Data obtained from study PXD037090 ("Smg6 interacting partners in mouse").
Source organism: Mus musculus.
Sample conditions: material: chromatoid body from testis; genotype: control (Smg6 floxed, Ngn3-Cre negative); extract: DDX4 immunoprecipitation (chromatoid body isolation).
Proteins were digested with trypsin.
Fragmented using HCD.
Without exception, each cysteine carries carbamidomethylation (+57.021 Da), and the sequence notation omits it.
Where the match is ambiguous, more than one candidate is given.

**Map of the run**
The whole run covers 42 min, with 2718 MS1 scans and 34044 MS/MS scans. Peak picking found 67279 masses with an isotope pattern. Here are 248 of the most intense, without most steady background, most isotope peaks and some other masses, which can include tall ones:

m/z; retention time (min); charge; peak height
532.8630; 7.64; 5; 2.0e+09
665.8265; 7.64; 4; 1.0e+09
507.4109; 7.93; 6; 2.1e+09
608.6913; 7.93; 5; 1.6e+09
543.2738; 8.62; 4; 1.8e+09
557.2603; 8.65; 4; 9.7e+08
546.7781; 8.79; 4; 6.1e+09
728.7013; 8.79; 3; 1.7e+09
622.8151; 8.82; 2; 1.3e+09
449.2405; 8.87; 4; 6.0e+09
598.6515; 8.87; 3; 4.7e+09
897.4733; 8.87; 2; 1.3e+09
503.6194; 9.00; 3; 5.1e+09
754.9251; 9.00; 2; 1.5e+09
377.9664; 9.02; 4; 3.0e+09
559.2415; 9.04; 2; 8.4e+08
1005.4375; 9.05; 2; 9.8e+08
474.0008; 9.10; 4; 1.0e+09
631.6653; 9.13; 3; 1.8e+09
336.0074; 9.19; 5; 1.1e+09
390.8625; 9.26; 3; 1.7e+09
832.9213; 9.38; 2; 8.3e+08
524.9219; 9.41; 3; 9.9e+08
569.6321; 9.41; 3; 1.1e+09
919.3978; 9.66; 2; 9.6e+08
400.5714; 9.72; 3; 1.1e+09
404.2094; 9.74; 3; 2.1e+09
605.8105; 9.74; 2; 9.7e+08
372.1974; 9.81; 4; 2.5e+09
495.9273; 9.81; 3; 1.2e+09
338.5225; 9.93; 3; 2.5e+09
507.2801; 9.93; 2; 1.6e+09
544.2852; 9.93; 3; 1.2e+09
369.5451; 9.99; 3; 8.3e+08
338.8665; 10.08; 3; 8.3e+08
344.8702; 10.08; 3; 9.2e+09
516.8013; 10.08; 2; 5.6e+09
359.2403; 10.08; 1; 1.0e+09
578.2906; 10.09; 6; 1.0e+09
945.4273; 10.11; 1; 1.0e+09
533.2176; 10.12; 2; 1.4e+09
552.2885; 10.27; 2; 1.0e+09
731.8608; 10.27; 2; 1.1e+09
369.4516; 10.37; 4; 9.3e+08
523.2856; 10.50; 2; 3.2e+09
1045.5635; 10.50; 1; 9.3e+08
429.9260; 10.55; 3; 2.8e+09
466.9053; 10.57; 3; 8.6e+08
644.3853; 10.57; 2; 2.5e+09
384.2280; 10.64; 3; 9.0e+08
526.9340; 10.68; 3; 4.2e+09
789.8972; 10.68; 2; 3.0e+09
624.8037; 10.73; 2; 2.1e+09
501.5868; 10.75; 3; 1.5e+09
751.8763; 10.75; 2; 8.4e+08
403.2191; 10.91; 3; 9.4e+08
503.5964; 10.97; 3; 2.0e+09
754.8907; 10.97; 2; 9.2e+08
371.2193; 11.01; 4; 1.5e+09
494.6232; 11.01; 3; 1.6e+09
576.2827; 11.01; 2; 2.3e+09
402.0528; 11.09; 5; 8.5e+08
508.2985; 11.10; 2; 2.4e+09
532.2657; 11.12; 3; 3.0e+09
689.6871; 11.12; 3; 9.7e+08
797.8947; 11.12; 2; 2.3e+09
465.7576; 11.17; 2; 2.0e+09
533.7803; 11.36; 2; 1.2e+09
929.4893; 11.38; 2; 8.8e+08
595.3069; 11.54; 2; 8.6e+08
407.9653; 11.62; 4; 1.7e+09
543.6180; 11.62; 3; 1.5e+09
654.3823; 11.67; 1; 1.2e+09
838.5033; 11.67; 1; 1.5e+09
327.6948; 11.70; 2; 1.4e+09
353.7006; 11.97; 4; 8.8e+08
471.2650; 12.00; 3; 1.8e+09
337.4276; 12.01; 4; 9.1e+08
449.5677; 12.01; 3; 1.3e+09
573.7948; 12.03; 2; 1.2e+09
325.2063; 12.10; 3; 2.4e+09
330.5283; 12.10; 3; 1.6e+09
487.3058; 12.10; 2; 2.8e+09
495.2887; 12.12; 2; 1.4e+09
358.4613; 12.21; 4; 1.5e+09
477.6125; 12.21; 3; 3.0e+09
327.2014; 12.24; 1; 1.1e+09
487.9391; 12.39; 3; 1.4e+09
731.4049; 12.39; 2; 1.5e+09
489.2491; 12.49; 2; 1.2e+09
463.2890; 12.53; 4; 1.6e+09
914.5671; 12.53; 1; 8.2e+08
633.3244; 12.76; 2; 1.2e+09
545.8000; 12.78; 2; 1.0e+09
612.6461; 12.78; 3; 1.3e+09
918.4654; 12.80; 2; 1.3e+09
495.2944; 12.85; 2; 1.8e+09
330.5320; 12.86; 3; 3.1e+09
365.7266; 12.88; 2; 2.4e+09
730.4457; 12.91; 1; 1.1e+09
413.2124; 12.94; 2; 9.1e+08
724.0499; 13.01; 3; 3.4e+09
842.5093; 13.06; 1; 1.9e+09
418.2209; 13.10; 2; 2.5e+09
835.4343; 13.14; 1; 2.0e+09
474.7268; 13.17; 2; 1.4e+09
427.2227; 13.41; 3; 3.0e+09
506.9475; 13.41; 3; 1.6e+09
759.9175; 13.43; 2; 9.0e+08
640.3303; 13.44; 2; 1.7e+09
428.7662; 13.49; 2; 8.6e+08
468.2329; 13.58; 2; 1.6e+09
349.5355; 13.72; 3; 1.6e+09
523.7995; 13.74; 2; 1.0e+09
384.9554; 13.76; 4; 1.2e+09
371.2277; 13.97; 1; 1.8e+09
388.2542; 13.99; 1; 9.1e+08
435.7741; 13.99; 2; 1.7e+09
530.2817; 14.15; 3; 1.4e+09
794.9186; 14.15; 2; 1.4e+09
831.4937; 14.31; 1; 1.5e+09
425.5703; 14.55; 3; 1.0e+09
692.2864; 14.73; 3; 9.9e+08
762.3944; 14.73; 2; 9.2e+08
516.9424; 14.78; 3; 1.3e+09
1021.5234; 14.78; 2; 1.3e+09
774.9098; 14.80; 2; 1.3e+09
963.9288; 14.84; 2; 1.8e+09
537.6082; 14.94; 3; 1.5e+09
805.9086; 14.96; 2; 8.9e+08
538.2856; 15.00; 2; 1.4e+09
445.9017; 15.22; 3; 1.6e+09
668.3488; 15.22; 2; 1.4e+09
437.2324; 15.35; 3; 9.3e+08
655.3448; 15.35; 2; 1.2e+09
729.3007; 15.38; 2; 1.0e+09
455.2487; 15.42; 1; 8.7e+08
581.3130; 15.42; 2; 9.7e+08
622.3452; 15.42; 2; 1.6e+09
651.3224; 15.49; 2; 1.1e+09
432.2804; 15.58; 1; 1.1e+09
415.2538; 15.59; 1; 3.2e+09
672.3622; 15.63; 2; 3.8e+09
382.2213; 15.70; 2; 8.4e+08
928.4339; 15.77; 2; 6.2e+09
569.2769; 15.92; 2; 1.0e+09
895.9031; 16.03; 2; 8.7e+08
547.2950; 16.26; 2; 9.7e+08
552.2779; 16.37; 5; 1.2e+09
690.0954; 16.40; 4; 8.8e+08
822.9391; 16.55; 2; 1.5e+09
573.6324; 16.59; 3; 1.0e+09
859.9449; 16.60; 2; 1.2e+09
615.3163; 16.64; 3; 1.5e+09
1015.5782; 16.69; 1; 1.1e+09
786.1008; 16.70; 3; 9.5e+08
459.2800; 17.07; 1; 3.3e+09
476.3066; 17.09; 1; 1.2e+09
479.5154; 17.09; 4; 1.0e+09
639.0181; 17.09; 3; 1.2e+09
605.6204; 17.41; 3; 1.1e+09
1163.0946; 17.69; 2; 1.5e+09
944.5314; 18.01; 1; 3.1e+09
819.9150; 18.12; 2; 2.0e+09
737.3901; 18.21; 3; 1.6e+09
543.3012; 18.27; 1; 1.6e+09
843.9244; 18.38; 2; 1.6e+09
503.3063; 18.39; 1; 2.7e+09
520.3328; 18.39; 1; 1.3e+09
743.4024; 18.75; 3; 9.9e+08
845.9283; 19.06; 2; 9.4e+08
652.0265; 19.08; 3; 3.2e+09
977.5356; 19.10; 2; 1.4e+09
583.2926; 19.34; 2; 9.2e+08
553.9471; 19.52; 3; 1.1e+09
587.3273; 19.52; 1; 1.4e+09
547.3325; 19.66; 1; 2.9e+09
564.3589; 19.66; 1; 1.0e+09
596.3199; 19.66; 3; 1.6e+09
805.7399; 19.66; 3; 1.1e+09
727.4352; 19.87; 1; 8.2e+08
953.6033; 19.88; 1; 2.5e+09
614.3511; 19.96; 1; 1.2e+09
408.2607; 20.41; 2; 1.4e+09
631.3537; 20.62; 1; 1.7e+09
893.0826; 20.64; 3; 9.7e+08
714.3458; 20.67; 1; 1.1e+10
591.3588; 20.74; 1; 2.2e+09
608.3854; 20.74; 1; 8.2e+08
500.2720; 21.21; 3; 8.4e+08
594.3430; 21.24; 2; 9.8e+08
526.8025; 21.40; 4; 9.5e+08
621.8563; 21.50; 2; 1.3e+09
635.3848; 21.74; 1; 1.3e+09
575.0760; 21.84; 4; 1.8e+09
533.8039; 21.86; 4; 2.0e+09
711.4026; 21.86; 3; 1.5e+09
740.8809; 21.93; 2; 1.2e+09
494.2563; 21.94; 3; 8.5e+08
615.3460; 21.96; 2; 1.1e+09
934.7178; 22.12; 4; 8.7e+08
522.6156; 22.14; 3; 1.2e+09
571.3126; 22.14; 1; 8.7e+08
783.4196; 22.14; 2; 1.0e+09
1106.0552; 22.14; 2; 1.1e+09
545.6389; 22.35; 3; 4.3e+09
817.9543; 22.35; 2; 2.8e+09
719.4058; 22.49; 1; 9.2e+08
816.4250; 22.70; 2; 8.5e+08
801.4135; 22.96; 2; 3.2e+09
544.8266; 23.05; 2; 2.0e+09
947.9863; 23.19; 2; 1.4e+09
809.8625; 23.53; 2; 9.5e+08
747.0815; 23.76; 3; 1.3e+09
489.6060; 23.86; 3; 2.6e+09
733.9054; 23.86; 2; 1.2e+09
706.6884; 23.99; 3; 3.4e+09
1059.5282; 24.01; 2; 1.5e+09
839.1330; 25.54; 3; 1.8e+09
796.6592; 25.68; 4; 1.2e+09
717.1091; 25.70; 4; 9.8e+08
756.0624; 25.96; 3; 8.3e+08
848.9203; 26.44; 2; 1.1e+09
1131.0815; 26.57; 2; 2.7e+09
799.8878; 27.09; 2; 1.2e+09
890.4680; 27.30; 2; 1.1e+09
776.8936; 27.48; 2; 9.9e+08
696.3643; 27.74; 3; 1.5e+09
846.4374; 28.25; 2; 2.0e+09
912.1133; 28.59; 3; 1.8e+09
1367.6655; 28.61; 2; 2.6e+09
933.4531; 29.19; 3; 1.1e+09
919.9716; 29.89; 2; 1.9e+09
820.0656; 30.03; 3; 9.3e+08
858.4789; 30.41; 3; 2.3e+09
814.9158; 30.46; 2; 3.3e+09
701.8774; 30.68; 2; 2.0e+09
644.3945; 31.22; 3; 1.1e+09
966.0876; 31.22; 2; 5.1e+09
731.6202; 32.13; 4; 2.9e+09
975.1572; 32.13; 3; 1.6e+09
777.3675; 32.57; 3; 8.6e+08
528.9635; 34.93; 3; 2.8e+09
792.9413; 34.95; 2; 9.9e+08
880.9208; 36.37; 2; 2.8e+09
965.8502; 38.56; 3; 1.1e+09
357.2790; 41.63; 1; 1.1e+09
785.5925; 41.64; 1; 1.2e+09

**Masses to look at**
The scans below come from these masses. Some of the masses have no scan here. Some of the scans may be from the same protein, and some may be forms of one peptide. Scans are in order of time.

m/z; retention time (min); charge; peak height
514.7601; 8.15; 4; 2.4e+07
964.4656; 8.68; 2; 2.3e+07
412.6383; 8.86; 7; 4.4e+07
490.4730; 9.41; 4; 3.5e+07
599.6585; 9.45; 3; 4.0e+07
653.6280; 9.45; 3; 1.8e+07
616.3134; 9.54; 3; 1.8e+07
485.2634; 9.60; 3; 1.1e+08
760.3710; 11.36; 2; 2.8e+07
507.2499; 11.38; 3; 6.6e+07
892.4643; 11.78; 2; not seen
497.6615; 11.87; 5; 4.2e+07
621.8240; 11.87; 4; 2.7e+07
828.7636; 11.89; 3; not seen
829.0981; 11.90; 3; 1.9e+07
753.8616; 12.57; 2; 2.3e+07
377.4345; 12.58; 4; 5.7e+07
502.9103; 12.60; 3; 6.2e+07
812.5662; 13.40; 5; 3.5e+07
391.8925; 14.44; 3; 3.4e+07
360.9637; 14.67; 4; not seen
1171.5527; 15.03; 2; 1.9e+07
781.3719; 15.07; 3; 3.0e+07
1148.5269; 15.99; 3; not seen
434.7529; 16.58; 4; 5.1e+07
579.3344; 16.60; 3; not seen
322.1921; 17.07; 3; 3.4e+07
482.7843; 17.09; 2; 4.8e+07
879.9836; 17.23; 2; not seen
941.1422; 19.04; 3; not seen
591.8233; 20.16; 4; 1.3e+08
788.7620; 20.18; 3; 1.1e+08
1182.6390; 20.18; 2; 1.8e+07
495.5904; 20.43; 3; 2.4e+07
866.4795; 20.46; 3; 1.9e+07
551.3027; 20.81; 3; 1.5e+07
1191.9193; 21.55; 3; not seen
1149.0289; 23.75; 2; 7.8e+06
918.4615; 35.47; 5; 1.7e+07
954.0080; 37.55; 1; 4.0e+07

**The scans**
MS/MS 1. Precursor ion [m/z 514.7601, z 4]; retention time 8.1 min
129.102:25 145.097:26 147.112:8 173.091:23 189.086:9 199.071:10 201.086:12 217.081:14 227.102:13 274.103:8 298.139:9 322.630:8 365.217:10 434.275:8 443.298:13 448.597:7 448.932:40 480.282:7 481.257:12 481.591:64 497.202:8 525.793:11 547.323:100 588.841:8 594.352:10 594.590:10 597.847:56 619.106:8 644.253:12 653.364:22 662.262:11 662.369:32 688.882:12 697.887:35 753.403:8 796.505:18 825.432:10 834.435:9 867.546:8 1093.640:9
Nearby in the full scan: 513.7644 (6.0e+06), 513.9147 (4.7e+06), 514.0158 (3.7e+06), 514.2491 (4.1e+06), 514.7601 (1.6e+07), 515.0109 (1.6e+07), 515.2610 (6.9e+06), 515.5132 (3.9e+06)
Fragment ions:
mz,ion
129.102,y1-H2O
145.097,a2
147.112,y1
173.091,b2
189.086,int SE-CO
199.071,int SE-H2O
201.086,int EA
217.081,int SE
227.102,int PE
274.103,int SEG
298.139,int PEA
365.217,y10 3+
434.275,y8 2+
443.298,y4
547.323,y10 2+
588.841,y11-H2O 2+
597.847,y11 2+
644.253,b7-H2O
653.364,y12-H2O 2+
662.262,b7
662.369,y12 2+
688.882,y13-H2O 2+
697.887,y13 2+
753.403,y14-H2O 2+
796.505,y7
825.432,y16-H2O 2+
834.435,y16 2+
867.546,y8
1093.640,y10
Hits:
1) TASEGSEAETPEAPKQPAKK (very high)

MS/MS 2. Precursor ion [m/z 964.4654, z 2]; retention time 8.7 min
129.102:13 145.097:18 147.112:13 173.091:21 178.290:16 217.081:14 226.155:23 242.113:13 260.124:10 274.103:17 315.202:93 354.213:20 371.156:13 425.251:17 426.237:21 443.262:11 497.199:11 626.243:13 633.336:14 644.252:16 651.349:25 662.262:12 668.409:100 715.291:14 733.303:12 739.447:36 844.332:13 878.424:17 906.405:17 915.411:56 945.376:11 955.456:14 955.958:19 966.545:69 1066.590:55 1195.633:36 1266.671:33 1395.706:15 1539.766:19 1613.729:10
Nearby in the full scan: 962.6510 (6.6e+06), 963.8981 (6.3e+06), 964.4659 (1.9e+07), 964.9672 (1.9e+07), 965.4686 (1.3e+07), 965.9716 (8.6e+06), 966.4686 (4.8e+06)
Compared with scan 1, the neutral mass is about 128.10 Da lighter. Shared peaks include that scan's b2, b7 and y1. Moved by the same mass: that scan's y4 to 315.202 (y3 here), y7 to 668.409 (y6 here), y8 to 739.447 (y7 here).
Fragment ions:
mz,ion
129.102,y1-H2O
145.097,a2
147.112,y1
173.091,b2
217.081,int SE
226.155,int PK
242.113,b3-H2O
260.124,b3
274.103,int SEG
315.202,y3
354.213,int PKQ
371.156,b4-H2O
425.251,y4-H2O
426.237,y4-NH3
443.262,y4
644.252,b7-H2O
651.349,int PEAPKQ
662.262,b7
668.409,y6
715.291,b8-H2O
733.303,b8
739.447,y7
844.332,b9-H2O
878.424,y17 2+
945.376,b10-H2O
955.456,parent-H2O 2+
955.958,parent-NH3 2+
1066.590,y10
1195.633,y11
1266.671,y12
1395.706,y13
1539.766,y15
1613.729,b16
Hits:
1) TASEGSEAETPEAPKQPAK (very high)

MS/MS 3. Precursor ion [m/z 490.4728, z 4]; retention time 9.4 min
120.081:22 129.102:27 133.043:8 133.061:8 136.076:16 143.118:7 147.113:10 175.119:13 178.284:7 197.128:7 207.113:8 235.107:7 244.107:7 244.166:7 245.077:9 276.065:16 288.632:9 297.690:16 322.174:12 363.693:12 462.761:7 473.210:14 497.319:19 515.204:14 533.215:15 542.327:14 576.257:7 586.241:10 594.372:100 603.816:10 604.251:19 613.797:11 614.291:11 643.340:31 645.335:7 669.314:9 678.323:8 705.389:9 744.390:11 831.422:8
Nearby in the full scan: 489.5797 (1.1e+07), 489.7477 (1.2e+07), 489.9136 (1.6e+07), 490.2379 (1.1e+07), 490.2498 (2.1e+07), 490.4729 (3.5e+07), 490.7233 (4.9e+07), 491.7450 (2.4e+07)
Fragment ions:
mz,ion
129.102,y1-H2O
133.043,immonium C(cam)
147.113,y1
244.166,y2
245.077,int ED
276.065,int DC
297.690,y5 2+
497.319,y4
515.204,b4-H2O
533.215,b4
576.257,a5
586.241,b5-H2O
594.372,y5
604.251,b5
613.797,y10 2+
669.314,y11-H2O 2+
678.323,y11 2+
Hits:
1) ERCSAEDEDCLPPRPK (high)

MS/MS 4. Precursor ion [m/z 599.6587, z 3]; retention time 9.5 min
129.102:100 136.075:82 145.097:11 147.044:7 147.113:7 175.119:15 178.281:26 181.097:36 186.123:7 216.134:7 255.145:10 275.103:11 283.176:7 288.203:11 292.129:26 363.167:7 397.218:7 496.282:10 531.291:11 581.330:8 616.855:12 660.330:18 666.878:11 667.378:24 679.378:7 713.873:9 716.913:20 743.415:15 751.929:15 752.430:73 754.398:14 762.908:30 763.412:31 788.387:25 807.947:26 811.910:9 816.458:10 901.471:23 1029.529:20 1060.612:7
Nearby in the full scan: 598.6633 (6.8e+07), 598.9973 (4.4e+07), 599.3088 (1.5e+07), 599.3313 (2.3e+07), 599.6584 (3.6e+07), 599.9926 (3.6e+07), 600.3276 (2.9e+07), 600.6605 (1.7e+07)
Fragment ions:
mz,ion
175.119,y1
255.145,b3-H2O
283.176,int KPG
288.203,y2
397.218,int PGKN
496.282,b10-H2O 2+
531.291,y4
660.330,y5
754.398,y13-NH3 2+
762.908,y13 2+
763.412,y13 2+ isotope
788.387,y6
901.471,y7
1029.529,y8
Hits:
1) GSKPGKNVQLQENEIR (very high)

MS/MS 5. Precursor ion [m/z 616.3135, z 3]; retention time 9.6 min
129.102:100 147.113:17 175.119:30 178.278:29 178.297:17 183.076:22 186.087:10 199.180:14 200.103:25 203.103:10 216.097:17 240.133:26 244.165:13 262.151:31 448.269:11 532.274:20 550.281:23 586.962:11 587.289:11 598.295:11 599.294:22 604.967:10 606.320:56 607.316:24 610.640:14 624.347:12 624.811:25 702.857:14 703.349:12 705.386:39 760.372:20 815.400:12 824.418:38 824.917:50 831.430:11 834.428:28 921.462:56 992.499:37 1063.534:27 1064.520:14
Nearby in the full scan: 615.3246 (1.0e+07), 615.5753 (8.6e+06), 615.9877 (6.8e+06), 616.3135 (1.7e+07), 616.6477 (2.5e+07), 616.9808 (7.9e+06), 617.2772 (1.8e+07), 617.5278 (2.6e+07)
Fragment ions:
mz,ion
175.119,y1
183.076,b2-NH3
186.087,int GQ
200.103,b2
262.151,y2
532.274,y10 2+
606.320,y5
610.640,parent-NH3 3+
624.811,y12 2+
702.857,y14 2+
705.386,y6
760.372,y15 2+
824.418,y16 2+
824.917,y16 2+ isotope
834.428,y7
921.462,y8
992.499,y9
1063.534,y10
Hits:
1) AQKDGVGQAASEVSKESR (very high)

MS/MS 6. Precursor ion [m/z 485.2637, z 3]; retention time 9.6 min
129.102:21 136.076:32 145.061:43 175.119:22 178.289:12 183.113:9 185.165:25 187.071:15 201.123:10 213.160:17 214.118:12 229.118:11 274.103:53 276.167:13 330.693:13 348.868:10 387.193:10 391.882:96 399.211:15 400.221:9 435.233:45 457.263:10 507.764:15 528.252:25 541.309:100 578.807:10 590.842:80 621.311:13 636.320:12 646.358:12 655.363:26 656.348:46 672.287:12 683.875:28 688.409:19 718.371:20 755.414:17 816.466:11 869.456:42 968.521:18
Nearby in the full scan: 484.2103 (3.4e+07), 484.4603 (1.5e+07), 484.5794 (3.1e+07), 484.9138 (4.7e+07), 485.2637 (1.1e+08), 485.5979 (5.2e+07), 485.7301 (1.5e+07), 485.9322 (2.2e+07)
Fragment ions:
mz,ion
145.061,b2
175.119,y1
185.165,int VL-CO
187.071,int GE
201.123,int EV-CO
213.160,int VL
214.118,int VN
229.118,int EV
274.103,b3
399.211,y3
435.233,y7 2+
528.252,y4
541.309,y9 2+
590.842,y10 2+
646.358,y11-H2O 2+
655.363,y11 2+
656.348,y5
683.875,y12 2+
755.414,y6
869.456,y7
968.521,y8
Hits:
1) SGEVLVNVKEHSR (very high)

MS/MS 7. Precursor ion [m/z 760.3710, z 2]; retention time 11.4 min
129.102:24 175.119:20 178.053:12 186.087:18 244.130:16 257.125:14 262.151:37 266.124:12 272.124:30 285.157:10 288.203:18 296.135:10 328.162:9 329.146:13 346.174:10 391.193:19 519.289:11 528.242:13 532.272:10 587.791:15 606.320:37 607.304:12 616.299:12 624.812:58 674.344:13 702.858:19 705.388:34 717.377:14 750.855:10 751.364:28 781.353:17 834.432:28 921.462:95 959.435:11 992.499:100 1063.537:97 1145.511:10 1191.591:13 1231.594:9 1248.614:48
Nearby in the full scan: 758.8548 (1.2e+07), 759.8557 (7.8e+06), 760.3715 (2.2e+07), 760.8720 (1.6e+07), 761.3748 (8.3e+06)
Relative to scan 5, this peptide measures about 327.19 Da lighter. Recurring here: scan 5's y6, y7, y8, y9, y10, y10 2+, y12 2+ and y14 2+.
Fragment ions:
mz,ion
175.119,y1
186.087,int GQ
244.130,a3
257.125,int GQA
262.151,y2
272.124,b3
285.157,int VGQ
328.162,int GQAA
329.146,b4
391.193,y3
519.289,y4
528.242,b6
532.272,y10 2+
587.791,y11-NH3 2+
606.320,y5
616.299,y12-NH3 2+
624.812,y12 2+
674.344,y13 2+
702.858,y14 2+
705.388,y6
751.364,parent-H2O 2+
834.432,y7
921.462,y8
992.499,y9
1063.537,y10
1191.591,y11
1231.594,y12-NH3
1248.614,y12
Hits:
1) DGVGQAASEVSKESR (very high)

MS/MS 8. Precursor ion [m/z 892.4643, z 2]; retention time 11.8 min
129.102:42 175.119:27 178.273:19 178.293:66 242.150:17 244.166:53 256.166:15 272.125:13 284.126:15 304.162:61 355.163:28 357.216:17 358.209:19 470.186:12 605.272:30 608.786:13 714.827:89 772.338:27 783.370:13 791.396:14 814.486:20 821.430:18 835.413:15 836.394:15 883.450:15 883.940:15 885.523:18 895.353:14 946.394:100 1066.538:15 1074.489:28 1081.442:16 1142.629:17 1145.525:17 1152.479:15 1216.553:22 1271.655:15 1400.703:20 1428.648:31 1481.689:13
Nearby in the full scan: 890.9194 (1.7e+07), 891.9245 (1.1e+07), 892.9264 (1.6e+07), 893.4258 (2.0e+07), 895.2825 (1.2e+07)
Fragment ions:
mz,ion
129.102,y1-H2O
244.166,y2
256.166,b3
358.209,y3
814.486,y7
821.430,y14 2+
883.450,parent-H2O 2+
883.940,parent-NH3 2+
885.523,y8
1142.629,y10
1271.655,y11
1400.703,y12
Hits:
1) AALQEEEQASKQINPK (very high)
Likely also present: IKDPDAAKPEDWDER, 2+, precursor 892.93. Ions: y1 175.119, y2 304.162, b3 357.216, y4 605.272, y7 946.394, y8 1074.489, y9 1145.525, y12 1428.648, b13 1481.689

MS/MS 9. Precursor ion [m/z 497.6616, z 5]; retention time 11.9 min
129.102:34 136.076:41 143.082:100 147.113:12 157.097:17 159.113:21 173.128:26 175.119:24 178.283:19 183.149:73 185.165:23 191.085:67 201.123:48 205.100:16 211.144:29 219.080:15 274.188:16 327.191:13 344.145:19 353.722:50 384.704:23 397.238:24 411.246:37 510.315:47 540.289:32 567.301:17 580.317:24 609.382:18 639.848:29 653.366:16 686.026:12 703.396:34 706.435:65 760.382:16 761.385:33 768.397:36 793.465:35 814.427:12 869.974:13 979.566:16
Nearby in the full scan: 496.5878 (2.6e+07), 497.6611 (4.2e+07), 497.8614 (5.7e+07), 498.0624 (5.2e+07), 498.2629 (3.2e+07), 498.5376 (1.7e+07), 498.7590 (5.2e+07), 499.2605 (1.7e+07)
Fragment ions:
mz,ion
175.119,y1
191.085,a2
219.080,b2
274.188,y2
327.191,y9 3+
353.722,y6 2+
397.238,y7 2+
411.246,y3
510.315,y4
580.317,y17 3+
609.382,y5
686.026,y20 3+
706.435,y6
793.465,y7
869.974,y17 2+
979.566,y9
Hits:
1) SMPLSTEGGGSHHKVSVSPVVHVR (high)

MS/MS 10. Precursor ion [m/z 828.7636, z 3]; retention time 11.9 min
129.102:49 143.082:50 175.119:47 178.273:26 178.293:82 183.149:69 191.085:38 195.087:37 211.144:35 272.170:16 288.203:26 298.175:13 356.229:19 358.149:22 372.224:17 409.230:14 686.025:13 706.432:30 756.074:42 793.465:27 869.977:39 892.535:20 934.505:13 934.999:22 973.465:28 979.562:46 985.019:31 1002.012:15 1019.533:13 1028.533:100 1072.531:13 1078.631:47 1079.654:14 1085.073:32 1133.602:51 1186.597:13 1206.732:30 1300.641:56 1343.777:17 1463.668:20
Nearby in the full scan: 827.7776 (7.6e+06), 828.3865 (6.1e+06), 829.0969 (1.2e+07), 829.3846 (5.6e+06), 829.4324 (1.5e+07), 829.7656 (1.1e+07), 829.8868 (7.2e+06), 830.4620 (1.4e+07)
Same neutral mass as scan 9, at another charge and at about the same time. The peaks in common include that scan's y1, y6, y7, y9 and y17 2+.
Fragment ions:
mz,ion
175.119,y1
183.149,int PL-CO
191.085,a2
211.144,int PL
298.175,int PLS
706.432,y6
756.074,y22 3+
793.465,y7
869.977,y17 2+
892.535,y8
934.505,y18 2+
934.999,y18 2+ isotope
979.562,y9
985.019,y19 2+
1019.533,y20-H2O 2+
1028.533,y20 2+
1078.631,y10
1085.073,y21 2+
1133.602,y22 2+
1206.732,y11
1343.777,y12
Hits:
1) SMPLSTEGGGSHHKVSVSPVVHVR (very high)

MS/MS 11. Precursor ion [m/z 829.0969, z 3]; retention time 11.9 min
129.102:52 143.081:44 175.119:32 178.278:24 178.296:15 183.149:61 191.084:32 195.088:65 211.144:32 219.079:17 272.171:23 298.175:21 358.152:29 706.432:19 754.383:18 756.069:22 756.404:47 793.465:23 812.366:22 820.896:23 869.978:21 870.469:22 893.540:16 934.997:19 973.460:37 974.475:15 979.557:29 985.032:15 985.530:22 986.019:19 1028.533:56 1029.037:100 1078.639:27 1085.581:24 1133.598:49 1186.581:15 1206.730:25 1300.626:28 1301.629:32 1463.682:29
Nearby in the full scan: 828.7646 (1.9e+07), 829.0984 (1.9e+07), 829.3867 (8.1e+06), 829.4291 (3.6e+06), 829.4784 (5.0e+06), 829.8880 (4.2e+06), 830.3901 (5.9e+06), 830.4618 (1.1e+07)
Fragment ions:
mz,ion
175.119,y1
191.084,a2
219.079,b2
298.175,int PLS
706.432,y6
756.069,y22 3+
756.404,y22 3+ isotope
793.465,y7
869.978,y17 2+
979.557,y9
985.032,y19 2+
985.530,y19 2+ isotope
1028.533,y20 2+
1029.037,y20 2+ isotope
1078.639,y10
1133.598,y22 2+
1206.730,y11
Hits:
1) SMPLSTEGGGSHHKVSVSPVVHVR with an M+1 precursor (high)

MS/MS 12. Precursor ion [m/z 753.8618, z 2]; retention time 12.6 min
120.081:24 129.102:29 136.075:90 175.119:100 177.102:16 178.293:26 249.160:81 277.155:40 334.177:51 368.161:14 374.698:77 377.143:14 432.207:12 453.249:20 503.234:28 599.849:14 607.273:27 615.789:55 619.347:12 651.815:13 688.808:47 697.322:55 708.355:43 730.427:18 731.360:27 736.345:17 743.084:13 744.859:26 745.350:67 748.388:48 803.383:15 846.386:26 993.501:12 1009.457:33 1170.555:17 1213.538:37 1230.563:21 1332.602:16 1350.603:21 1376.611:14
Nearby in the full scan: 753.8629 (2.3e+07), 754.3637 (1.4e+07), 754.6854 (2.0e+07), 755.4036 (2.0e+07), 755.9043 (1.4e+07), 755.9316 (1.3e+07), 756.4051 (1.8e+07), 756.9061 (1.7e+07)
Fragment ions:
mz,ion
120.081,immonium F
136.075,immonium Y
175.119,y1
249.160,a2
277.155,b2
334.177,b3
368.161,int YGF
374.698,y5 2+
432.207,y6 2+
607.273,y9-NH3 2+
615.789,y9 2+
619.347,y4
688.808,y10-NH3 2+
697.322,y10 2+
731.360,y5-NH3
744.859,parent-H2O 2+
745.350,parent-NH3 2+
748.388,y5
846.386,y6-NH3
1009.457,y7-NH3
1213.538,y9-NH3
1230.563,y9
1332.602,b10
1376.611,y10-NH3
Hits:
1) IYGFYDECKRR (very high)

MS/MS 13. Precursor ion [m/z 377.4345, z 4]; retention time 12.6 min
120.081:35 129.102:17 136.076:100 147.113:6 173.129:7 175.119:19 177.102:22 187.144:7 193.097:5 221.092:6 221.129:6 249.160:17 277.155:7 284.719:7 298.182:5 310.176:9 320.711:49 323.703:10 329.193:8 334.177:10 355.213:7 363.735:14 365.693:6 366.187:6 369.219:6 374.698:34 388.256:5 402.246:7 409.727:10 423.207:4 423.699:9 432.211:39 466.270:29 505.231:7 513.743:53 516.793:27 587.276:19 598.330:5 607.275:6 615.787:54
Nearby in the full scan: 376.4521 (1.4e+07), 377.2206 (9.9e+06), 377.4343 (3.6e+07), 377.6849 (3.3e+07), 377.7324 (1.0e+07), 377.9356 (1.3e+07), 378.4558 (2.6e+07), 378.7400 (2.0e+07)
The same neutral mass as scan 12, in a different charge state and at about the same time. Recurring here: that scan's b2, b3, y1, y5 2+, y6 2+ and y9 2+.
Fragment ions:
mz,ion
120.081,immonium F
136.076,immonium Y
175.119,y1
193.097,int YG-CO
221.092,int YG
249.160,a2
277.155,b2
310.176,y4 2+
334.177,b3
365.693,y5-H2O 2+
366.187,y5-NH3 2+
374.698,y5 2+
423.207,y6-H2O 2+
423.699,y6-NH3 2+
432.211,y6 2+
505.231,y7-NH3 2+
513.743,y7 2+
587.276,y8 2+
607.275,y9-NH3 2+
615.787,y9 2+
Hits:
1) IYGFYDECKRR (very high)

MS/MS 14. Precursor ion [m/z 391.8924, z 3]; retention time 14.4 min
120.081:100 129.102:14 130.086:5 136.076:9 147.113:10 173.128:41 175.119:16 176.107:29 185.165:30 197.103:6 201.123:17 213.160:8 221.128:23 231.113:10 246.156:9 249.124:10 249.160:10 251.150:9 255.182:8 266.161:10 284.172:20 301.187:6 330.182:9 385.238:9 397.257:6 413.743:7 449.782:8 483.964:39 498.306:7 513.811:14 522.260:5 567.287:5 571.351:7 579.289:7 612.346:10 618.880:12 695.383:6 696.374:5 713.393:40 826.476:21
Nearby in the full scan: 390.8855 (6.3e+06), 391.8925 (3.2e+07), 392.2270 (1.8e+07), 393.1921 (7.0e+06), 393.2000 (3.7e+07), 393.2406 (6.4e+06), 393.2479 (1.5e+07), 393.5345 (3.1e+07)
Fragment ions:
mz,ion
120.081,immonium F
129.102,y1-H2O
130.086,y1-NH3
147.113,y1
173.128,int TV-CO
185.165,int VI-CO
201.123,int TV
213.160,int VI
221.128,a2
231.113,b2-H2O
249.124,b2
251.150,int LH
266.161,y2-H2O
284.172,y2
330.182,b3-H2O
397.257,y3
413.743,y7 2+
498.306,y4
612.346,y5
695.383,y6-H2O
696.374,y6-NH3
713.393,y6
826.476,y7
Hits:
1) FTVITNTLHK (very high)

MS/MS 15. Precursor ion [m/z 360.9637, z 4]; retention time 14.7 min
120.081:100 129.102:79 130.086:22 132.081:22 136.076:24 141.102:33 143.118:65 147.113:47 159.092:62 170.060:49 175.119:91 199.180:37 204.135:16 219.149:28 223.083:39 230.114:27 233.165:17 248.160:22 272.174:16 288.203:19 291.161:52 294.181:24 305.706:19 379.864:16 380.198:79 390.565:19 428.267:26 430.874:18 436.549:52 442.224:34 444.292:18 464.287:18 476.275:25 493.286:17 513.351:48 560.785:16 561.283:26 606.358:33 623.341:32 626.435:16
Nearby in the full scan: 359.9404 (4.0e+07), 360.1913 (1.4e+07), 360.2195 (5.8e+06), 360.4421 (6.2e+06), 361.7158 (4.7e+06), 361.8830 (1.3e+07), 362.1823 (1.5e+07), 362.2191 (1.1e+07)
Fragment ions:
mz,ion
120.081,immonium F
129.102,y1-H2O
130.086,y1-NH3
143.118,a2
147.113,y1
204.135,y2
390.565,y10 3+
464.287,y4
Hits:
1) AVTHLNNVKLFGK (high)

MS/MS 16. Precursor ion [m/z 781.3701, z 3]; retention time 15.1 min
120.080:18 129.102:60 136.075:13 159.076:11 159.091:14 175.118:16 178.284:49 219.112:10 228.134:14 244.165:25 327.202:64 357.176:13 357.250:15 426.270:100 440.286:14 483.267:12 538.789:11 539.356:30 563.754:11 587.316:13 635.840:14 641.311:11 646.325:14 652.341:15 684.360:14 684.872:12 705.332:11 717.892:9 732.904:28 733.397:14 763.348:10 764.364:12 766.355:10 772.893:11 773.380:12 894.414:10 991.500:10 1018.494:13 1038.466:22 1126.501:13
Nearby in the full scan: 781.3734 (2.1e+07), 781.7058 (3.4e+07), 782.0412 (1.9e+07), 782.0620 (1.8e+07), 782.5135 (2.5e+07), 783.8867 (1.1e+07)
Fragment ions:
mz,ion
136.075,immonium Y
159.076,b2
175.118,y1
483.267,y5
646.325,y6
705.332,b7
Hits:
1) SAQPSPHYMAGPSSGQIYGPGPR (low)

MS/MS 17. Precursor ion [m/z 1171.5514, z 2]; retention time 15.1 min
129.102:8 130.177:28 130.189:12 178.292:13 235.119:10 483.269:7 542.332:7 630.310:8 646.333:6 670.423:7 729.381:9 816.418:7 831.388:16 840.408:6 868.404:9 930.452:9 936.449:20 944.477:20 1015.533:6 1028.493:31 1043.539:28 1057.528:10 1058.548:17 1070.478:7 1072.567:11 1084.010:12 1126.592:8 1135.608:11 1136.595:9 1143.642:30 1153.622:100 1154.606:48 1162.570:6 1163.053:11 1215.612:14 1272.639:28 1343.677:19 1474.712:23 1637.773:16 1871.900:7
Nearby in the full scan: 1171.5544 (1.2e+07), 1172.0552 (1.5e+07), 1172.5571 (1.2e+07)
Fragment ions:
mz,ion
483.269,y5
646.333,y6
840.408,a8
868.404,b8
936.449,y18 2+
1028.493,y20 2+
1070.478,b10
1084.010,y21-NH3 2+
1163.053,parent-NH3 2+
1215.612,y12
1272.639,y13
1343.677,y14
1474.712,y15
1637.773,y16
1871.900,y18
Hits:
1) SAQPSPHYMAGPSSGQIYGPGPR (high)

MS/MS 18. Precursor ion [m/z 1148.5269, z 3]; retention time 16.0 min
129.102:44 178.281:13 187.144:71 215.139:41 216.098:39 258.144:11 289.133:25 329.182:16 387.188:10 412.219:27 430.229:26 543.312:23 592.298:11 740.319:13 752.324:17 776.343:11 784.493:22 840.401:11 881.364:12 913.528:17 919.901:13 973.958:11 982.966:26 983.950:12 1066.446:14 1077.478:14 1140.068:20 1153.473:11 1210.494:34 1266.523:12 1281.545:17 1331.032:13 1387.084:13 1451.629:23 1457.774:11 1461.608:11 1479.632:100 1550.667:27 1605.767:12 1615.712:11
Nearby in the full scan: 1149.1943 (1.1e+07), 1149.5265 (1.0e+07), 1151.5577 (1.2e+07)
Fragment ions:
mz,ion
129.102,y1-H2O
187.144,a2
215.139,b2
216.098,int SQ
258.144,y2-H2O
289.133,int CK
329.182,int ISQ
387.188,y3-NH3
412.219,b4-H2O
430.229,b4
543.312,b5
592.298,y5
740.319,y14 2+
752.324,y6
784.493,b7
881.364,y7
913.528,b8
919.901,y17 2+
973.958,b17-H2O 2+
982.966,b17 2+
1066.446,y9
1153.473,y10
1210.494,y11
1281.545,y12
1387.084,y25 2+
1461.608,y14-H2O
1479.632,y14
1550.667,y15
1605.767,b14
Hits:
1) TISQIKLESEMETDCKAPTAGSGQECSTQEK (very high)

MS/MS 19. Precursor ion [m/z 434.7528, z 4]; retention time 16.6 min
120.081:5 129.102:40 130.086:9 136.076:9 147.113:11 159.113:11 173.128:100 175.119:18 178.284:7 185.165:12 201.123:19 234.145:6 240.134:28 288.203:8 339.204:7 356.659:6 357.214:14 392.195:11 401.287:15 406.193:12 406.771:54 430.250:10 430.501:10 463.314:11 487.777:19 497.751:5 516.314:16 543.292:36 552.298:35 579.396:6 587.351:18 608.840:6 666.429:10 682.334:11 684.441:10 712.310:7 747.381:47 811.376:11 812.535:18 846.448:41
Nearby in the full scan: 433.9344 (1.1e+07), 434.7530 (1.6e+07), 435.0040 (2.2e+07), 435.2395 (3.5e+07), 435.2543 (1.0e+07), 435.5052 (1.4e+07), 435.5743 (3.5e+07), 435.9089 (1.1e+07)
Fragment ions:
mz,ion
129.102,y1-H2O
130.086,y1-NH3
147.113,y1
234.145,y2
356.659,b6 2+
406.193,b7 2+
406.771,y7 2+
430.250,parent-H2O 4+
430.501,parent-NH3 4+
463.314,y8 2+
579.396,int PLRVL
666.429,int PLRVLS
712.310,b6
811.376,b7
812.535,y7
Hits:
1) HKMGEEVIPLRVLSK (high)
Likely also present: SLEKVCADLIR, 3+, precursor 435.24. Ions: y1 175.119, b2 201.123, y2 288.203, y3 401.287, y4 516.314, y5 587.351, y6 747.381, y7 846.448

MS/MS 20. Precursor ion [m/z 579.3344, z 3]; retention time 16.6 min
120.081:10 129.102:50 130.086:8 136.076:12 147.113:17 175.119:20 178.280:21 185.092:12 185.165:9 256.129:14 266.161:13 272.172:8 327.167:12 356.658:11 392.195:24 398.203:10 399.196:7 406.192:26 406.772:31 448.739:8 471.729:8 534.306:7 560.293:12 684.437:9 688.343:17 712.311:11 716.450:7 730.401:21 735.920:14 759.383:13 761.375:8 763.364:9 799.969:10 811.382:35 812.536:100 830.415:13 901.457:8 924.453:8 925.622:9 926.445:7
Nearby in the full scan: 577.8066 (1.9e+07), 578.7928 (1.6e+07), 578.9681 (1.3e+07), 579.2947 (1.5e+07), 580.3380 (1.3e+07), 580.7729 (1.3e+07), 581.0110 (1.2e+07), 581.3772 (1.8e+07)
Same neutral mass as scan 19, in a different charge state and at about the same time. Shared peaks include scan 19's b6, b6 2+, b7, b7 2+, y1, y7 and y7 2+.
Fragment ions:
mz,ion
129.102,y1-H2O
130.086,y1-NH3
147.113,y1
266.161,b2
356.658,b6 2+
406.192,b7 2+
406.772,y7 2+
712.311,b6
735.920,y13 2+
799.969,y14 2+
811.382,b7
812.536,y7
924.453,b8
925.622,y8
Hits:
1) HKMGEEVIPLRVLSK (high)

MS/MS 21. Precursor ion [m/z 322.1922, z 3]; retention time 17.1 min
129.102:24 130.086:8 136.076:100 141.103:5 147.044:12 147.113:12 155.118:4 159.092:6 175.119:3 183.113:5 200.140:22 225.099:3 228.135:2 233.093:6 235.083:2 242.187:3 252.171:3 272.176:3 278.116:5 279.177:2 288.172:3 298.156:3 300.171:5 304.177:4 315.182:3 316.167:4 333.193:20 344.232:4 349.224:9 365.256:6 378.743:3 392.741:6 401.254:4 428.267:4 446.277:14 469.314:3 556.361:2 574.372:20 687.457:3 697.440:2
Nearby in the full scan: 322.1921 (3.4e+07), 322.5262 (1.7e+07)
Fragment ions:
mz,ion
129.102,y1-H2O
130.086,y1-NH3
136.076,immonium Y
147.113,y1
159.092,immonium W
200.140,int NI-CO
228.135,int NI
242.187,int IK
272.176,int LW-CO
278.116,b2
279.177,y4-NH3 2+
300.171,int LW
315.182,y2-H2O
316.167,y2-NH3
333.193,y2
344.232,y5 2+
392.741,y6-NH3 2+
401.254,y6 2+
428.267,y3-H2O
446.277,y3
469.314,int NIKL
556.361,y4-H2O
574.372,y4
687.457,y5
Hits:
1) YNIKLWK (very high)

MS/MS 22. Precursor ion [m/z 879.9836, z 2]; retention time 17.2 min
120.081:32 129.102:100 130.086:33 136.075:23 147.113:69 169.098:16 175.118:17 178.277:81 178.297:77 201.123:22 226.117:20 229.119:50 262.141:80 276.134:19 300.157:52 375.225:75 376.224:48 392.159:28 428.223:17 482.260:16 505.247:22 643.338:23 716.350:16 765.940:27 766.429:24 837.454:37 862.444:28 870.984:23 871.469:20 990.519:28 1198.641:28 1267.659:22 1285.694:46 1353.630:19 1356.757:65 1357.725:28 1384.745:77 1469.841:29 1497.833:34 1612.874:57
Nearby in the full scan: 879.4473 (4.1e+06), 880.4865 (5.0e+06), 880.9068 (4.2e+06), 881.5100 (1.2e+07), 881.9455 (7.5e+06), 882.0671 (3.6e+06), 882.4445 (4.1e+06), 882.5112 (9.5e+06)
Fragment ions:
mz,ion
129.102,y1-H2O
130.086,y1-NH3
147.113,y1
201.123,a2
229.119,b2
262.141,y2
300.157,b3
375.225,y3
428.223,int RPSS
482.260,b5-H2O
643.338,b13 2+
765.940,y15 2+
870.984,parent-H2O 2+
871.469,parent-NH3 2+
990.519,y10
1198.641,b12
1267.659,b13-H2O
1285.694,b13
1356.757,a14
1384.745,b14
1469.841,a15
1497.833,b15
1612.874,b16
Hits:
1) VEAISLRPSSSASVLDK (very high)

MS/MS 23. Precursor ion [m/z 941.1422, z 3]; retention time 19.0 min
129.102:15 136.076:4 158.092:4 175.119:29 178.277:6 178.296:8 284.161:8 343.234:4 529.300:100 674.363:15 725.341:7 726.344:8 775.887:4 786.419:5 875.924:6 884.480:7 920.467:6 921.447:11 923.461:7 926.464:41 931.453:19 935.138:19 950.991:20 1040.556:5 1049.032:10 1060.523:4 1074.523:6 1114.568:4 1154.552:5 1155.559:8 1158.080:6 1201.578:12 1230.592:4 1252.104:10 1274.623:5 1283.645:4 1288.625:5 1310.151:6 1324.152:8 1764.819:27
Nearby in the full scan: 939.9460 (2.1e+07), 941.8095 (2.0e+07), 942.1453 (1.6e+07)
Fragment ions:
mz,ion
158.092,y1-NH3
175.119,y1
284.161,b3-H2O
529.300,y10 2+
674.363,y6
786.419,y15 2+
884.480,y8-NH3
921.447,b9
935.138,parent-H2O 3+
950.991,y18 2+
1040.556,y10-NH3
1049.032,y20-NH3 2+
1074.523,b21 2+
1114.568,y21-NH3 2+
1158.080,y22-NH3 2+
1201.578,y23-NH3 2+
1230.592,b24-NH3 2+
1252.104,y24-NH3 2+
1274.623,b25 2+
1283.645,y12-NH3
1324.152,b26 2+
1764.819,b17
Hits:
1) TSLTSSMGRPMTGTIQDGVARPMTAVR (low)

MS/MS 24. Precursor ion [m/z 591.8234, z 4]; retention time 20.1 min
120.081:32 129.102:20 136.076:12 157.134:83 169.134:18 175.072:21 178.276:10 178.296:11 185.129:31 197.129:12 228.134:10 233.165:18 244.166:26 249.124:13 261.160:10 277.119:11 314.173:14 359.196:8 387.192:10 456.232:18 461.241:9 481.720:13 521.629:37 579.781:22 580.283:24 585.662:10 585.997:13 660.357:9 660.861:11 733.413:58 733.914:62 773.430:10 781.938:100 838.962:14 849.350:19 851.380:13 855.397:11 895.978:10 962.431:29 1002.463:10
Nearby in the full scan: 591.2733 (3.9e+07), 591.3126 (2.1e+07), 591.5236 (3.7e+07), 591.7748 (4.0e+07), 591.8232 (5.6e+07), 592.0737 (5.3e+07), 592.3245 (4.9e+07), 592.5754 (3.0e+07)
Fragment ions:
mz,ion
120.081,immonium F
129.102,y1-H2O
157.134,a2
185.129,b2
228.134,int LN
233.165,int FL-CO
244.166,y2
249.124,int EF-CO
261.160,int FL
277.119,int EF
314.173,b3
461.241,b4
521.629,y14 3+
733.413,y13 2+
733.914,y13 2+ isotope
773.430,y14-NH3 2+
781.938,y14 2+
838.962,y15 2+
895.978,y16 2+
Hits:
1) AIEFLNNPPEEAPRKPGIFPK (high)

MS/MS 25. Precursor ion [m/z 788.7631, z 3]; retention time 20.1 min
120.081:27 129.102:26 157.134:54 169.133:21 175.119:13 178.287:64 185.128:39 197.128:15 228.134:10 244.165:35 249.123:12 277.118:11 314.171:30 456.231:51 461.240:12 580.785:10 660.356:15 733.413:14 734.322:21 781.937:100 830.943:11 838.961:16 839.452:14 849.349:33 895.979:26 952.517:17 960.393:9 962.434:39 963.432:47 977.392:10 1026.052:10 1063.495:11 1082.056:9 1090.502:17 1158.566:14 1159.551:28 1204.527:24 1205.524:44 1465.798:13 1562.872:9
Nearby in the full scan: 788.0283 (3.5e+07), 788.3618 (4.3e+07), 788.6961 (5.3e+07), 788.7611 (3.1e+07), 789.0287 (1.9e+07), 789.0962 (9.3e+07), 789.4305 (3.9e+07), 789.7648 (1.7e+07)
Same neutral mass as scan 24, at another charge and at about the same time. Shared peaks include scan 24's b2, b3, b4, y2, y13 2+, y14 2+, y15 2+ and y16 2+.
Fragment ions:
mz,ion
120.081,immonium F
129.102,y1-H2O
157.134,a2
185.128,b2
228.134,int LN
244.165,y2
249.123,int EF-CO
277.118,int EF
314.171,b3
461.240,b4
733.413,y13 2+
781.937,y14 2+
838.961,y15 2+
895.979,y16 2+
952.517,y17 2+
1026.052,y18 2+
1082.056,y19-NH3 2+
1465.798,y13
1562.872,y14
Hits:
1) AIEFLNNPPEEAPRKPGIFPK (high)
Likely also present: DSFDDRGPSLNPVLDYDHGSR, 3+, precursor 788.03. Ions: y1 175.119, y4 456.231, y6 734.322, y7 849.349, y8 962.434, b9 977.392, b11 1204.527

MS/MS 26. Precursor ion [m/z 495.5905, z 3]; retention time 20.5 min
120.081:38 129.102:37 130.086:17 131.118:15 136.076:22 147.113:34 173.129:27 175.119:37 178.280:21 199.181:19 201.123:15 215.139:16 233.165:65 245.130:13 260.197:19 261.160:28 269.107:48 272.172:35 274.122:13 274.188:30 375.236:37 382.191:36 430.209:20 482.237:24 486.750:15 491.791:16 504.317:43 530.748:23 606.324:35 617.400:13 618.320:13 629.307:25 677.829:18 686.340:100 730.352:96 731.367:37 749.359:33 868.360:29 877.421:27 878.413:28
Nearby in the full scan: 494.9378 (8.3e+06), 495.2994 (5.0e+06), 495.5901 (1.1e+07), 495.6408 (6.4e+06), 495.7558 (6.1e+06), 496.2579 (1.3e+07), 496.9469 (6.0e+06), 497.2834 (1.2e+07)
Fragment ions:
mz,ion
120.081,immonium F
129.102,y1-H2O
130.086,y1-NH3
147.113,y1
260.197,y2
274.122,b2
491.791,y8 2+
504.317,y4
530.748,b9-H2O 2+
606.324,y10 2+
617.400,y5
677.829,y11-NH3 2+
686.340,y11 2+
868.360,b7
Hits:
1) LCNDHEVLPFIK (very high)

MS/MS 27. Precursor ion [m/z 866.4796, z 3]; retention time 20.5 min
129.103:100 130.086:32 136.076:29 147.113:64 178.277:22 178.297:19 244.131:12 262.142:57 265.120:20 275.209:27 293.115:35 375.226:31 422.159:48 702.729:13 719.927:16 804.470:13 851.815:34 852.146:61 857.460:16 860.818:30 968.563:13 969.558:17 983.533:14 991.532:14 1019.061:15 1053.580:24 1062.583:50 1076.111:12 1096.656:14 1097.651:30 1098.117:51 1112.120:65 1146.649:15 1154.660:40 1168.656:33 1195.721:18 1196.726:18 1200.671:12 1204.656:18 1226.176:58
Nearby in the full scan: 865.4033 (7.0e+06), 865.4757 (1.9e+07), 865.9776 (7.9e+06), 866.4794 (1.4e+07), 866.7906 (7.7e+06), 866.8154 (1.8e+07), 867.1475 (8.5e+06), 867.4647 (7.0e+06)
Compared with scan 22, the neutral mass is about 838.46 Da heavier. Recurring here: scan 22's y1, y2 and y3. Moved by the same mass, divided by the ion's charge: that scan's b13 2+ to 1062.583 (b21 2+ here).
Fragment ions:
mz,ion
129.103,y1-H2O
130.086,y1-NH3
147.113,y1
244.131,y2-H2O
262.142,y2
375.226,y3
804.470,b15 2+
860.818,parent-NH3 3+
983.533,b19 2+
1019.061,b20 2+
1053.580,b21-H2O 2+
1062.583,b21 2+
1112.120,b22 2+
1168.656,b23 2+
1226.176,b24 2+
Hits:
1) TPATQAIRVEAISLRPSSSASVLDK (high)

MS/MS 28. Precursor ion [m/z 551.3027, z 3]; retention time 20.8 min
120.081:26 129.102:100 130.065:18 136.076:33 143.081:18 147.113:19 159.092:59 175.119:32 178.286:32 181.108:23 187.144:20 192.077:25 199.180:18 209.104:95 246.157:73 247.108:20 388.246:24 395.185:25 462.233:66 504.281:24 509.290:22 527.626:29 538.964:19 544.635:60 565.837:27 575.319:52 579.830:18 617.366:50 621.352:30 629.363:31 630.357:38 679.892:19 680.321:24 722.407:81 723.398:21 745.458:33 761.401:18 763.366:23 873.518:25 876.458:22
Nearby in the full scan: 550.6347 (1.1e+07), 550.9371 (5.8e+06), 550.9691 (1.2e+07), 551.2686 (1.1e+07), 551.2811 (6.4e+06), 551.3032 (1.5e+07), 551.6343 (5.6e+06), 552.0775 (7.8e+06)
Fragment ions:
mz,ion
159.092,immonium W
175.119,y1
181.108,a2
209.104,b2
395.185,b3
504.281,y4
527.626,y13 3+
579.830,y10 2+
617.366,y5
629.363,y11 2+
680.321,b6
722.407,y12 2+
745.458,y6
873.518,y7
Hits:
1) AHWVDAVQKLDTLR (very high)

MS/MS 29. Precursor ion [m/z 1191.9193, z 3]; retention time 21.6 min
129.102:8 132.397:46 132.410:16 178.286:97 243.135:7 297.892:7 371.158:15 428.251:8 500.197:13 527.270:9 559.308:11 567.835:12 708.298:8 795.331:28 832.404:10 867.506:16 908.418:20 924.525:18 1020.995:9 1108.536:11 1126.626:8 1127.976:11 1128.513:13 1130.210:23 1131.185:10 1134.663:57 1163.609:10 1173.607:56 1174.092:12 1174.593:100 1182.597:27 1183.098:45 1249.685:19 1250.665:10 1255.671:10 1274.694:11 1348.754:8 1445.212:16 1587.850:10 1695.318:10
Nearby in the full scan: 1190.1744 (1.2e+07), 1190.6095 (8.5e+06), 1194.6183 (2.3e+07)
Fragment ions:
mz,ion
129.102,y1-H2O
567.835,y10 2+
867.506,y7
924.525,y8
1130.210,y31 3+
1134.663,y10
1163.609,y21 2+
1249.685,y11
1348.754,y12
1445.212,y26 2+
Hits:
1) ALPGTDEPYESSGNKEIDASYVDPLGPQIERPK with an M+1 precursor (low)

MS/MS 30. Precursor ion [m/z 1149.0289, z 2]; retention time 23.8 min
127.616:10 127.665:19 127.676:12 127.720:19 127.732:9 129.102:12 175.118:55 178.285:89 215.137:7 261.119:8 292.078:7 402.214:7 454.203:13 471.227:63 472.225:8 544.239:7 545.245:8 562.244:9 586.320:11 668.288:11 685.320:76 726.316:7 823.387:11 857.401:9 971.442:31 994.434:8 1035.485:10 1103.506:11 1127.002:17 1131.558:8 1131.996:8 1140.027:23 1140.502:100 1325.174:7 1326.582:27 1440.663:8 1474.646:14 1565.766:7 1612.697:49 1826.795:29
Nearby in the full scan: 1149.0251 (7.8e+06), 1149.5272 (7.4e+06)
Fragment ions:
mz,ion
175.118,y1
402.214,y3-NH3
454.203,b4-NH3
471.227,b4
562.244,y4-NH3
668.288,b6-NH3
685.320,b6
823.387,y6
857.401,b8
971.442,b9
1140.027,parent-H2O 2+
1140.502,parent-NH3 2+
1326.582,y10
1474.646,b13
1612.697,y13
1826.795,y15
Hits:
1) RAQDVDATNPNYEIMCMIR (high)

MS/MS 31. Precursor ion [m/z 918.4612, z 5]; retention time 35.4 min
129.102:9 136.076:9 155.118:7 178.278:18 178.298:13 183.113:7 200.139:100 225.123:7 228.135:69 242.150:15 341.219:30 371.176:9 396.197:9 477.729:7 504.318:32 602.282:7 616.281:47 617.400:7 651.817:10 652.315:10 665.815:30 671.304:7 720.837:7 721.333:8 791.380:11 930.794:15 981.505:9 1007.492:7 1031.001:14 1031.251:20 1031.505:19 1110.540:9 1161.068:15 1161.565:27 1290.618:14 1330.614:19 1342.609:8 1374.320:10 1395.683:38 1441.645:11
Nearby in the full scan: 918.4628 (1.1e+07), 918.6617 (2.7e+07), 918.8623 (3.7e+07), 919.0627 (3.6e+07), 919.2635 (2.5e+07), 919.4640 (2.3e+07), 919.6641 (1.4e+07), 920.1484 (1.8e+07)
Fragment ions:
mz,ion
129.102,y1-H2O
136.076,immonium Y
200.139,a2
228.135,b2
242.150,int IQ
341.219,b3
371.176,int PLC
504.318,y4
617.400,y5
930.794,y23 3+
981.505,y16 2+
1110.540,y18 2+
1161.068,y19 2+
1161.565,y19 2+ isotope
1290.618,y21 2+
1395.683,y23 2+
Hits:
1) NIIQPPSCVLHYYNVPLCVTEETFTKLCNDHEVLPFIK (low)

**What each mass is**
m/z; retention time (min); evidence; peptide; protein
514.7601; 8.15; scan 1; TASEGSEAETPEAPKQPAKK; Larp7
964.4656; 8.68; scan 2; TASEGSEAETPEAPKQPAK; Larp7
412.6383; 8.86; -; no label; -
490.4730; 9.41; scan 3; ERCSAEDEDCLPPRPK; Larp7
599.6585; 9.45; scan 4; GSKPGKNVQLQENEIR; Ppp1cc
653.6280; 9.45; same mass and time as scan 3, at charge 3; ERCSAEDEDCLPPRPK; Larp7
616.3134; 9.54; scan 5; AQKDGVGQAASEVSKESR; Larp7
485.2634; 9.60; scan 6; SGEVLVNVKEHSR; Eif3i
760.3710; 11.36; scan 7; DGVGQAASEVSKESR; Larp7
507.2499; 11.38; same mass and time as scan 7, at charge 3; DGVGQAASEVSKESR; Larp7
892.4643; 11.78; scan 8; AALQEEEQASKQINPK; Kif2a
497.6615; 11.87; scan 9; SMPLSTEGGGSHHKVSVSPVVHVR; Hnrnpll
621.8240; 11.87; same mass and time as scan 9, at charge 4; SMPLSTEGGGSHHKVSVSPVVHVR; Hnrnpll
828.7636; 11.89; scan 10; SMPLSTEGGGSHHKVSVSPVVHVR; Hnrnpll
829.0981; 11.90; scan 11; SMPLSTEGGGSHHKVSVSPVVHVR with an M+1 precursor; Hnrnpll
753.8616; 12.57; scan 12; IYGFYDECKRR; Ppp1cc (or a close relative)
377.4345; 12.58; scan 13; IYGFYDECKRR; Ppp1cc (or a close relative)
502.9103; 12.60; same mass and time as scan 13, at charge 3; IYGFYDECKRR; Ppp1cc (or a close relative)
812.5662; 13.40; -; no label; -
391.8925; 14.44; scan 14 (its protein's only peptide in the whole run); FTVITNTLHK; Tex12 (rests on one peptide)
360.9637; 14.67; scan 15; AVTHLNNVKLFGK; Hnrnpll
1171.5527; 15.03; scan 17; SAQPSPHYMAGPSSGQIYGPGPR; Lpp
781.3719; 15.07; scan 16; SAQPSPHYMAGPSSGQIYGPGPR (uncertain); Lpp, if the peptide is right
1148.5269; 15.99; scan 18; TISQIKLESEMETDCKAPTAGSGQECSTQEK; Larp7
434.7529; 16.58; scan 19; HKMGEEVIPLRVLSK; Larp7
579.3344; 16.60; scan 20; HKMGEEVIPLRVLSK; Larp7
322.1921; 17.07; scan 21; YNIKLWK; Ppp1cc (or a close relative)
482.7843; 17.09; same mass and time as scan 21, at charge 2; YNIKLWK; Ppp1cc (or a close relative)
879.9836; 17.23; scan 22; VEAISLRPSSSASVLDK; Mex3d
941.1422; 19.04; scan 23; TSLTSSMGRPMTGTIQDGVARPMTAVR (uncertain); Ift88, if the peptide is right
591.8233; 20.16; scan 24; AIEFLNNPPEEAPRKPGIFPK; Larp7
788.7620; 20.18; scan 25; AIEFLNNPPEEAPRKPGIFPK; Larp7
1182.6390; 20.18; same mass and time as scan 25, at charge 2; AIEFLNNPPEEAPRKPGIFPK; Larp7
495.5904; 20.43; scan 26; LCNDHEVLPFIK; Hnrnpll
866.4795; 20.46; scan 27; TPATQAIRVEAISLRPSSSASVLDK; Mex3d
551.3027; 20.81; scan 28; AHWVDAVQKLDTLR; Bspry
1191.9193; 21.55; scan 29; ALPGTDEPYESSGNKEIDASYVDPLGPQIERPK with an M+1 precursor (uncertain); Ift88, if the peptide is right
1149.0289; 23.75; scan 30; RAQDVDATNPNYEIMCMIR; Kif2a
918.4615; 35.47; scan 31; NIIQPPSCVLHYYNVPLCVTEETFTKLCNDHEVLPFIK (uncertain); Hnrnpll, if the peptide is right
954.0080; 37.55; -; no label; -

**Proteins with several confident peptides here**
- Scans 1, 2, 3, 5, 7, 18, 19, 20, 24 and 25: 8 peptides of La-related protein 7 (Larp7, Q05CL8). These scans cover residues 176-196, 251-270, 291-306, 311-328, 363-377 and 401-431 of its 570 residues.
- Scans 4, 12, 13 and 21: 3 peptides of Serine/threonine-protein phosphatase PP1-gamma catalytic subunit (Ppp1cc, P63087). These scans cover residues 21-36 and 133-150 of its 323 residues. 2 of the peptides could also come from a close relative.
- Scans 8 and 30: 2 peptides of Kinesin-like protein KIF2A (Kif2a, P28740). These scans cover residues 183-201 and 685-700 of its 705 residues.
- Scans 9, 10, 11, 15 and 26: 3 peptides of Heterogeneous nuclear ribonucleoprotein L-like (Hnrnpll, Q921F4). These scans cover residues 107-130, 437-449 and 522-533 of its 591 residues. Scan 31 may belong here too.
- Scans 22 and 27: 2 peptides of Mex3 RNA binding family member D (Mex3d, F6TY75). These scans cover residues 244-268 of its 268 residues.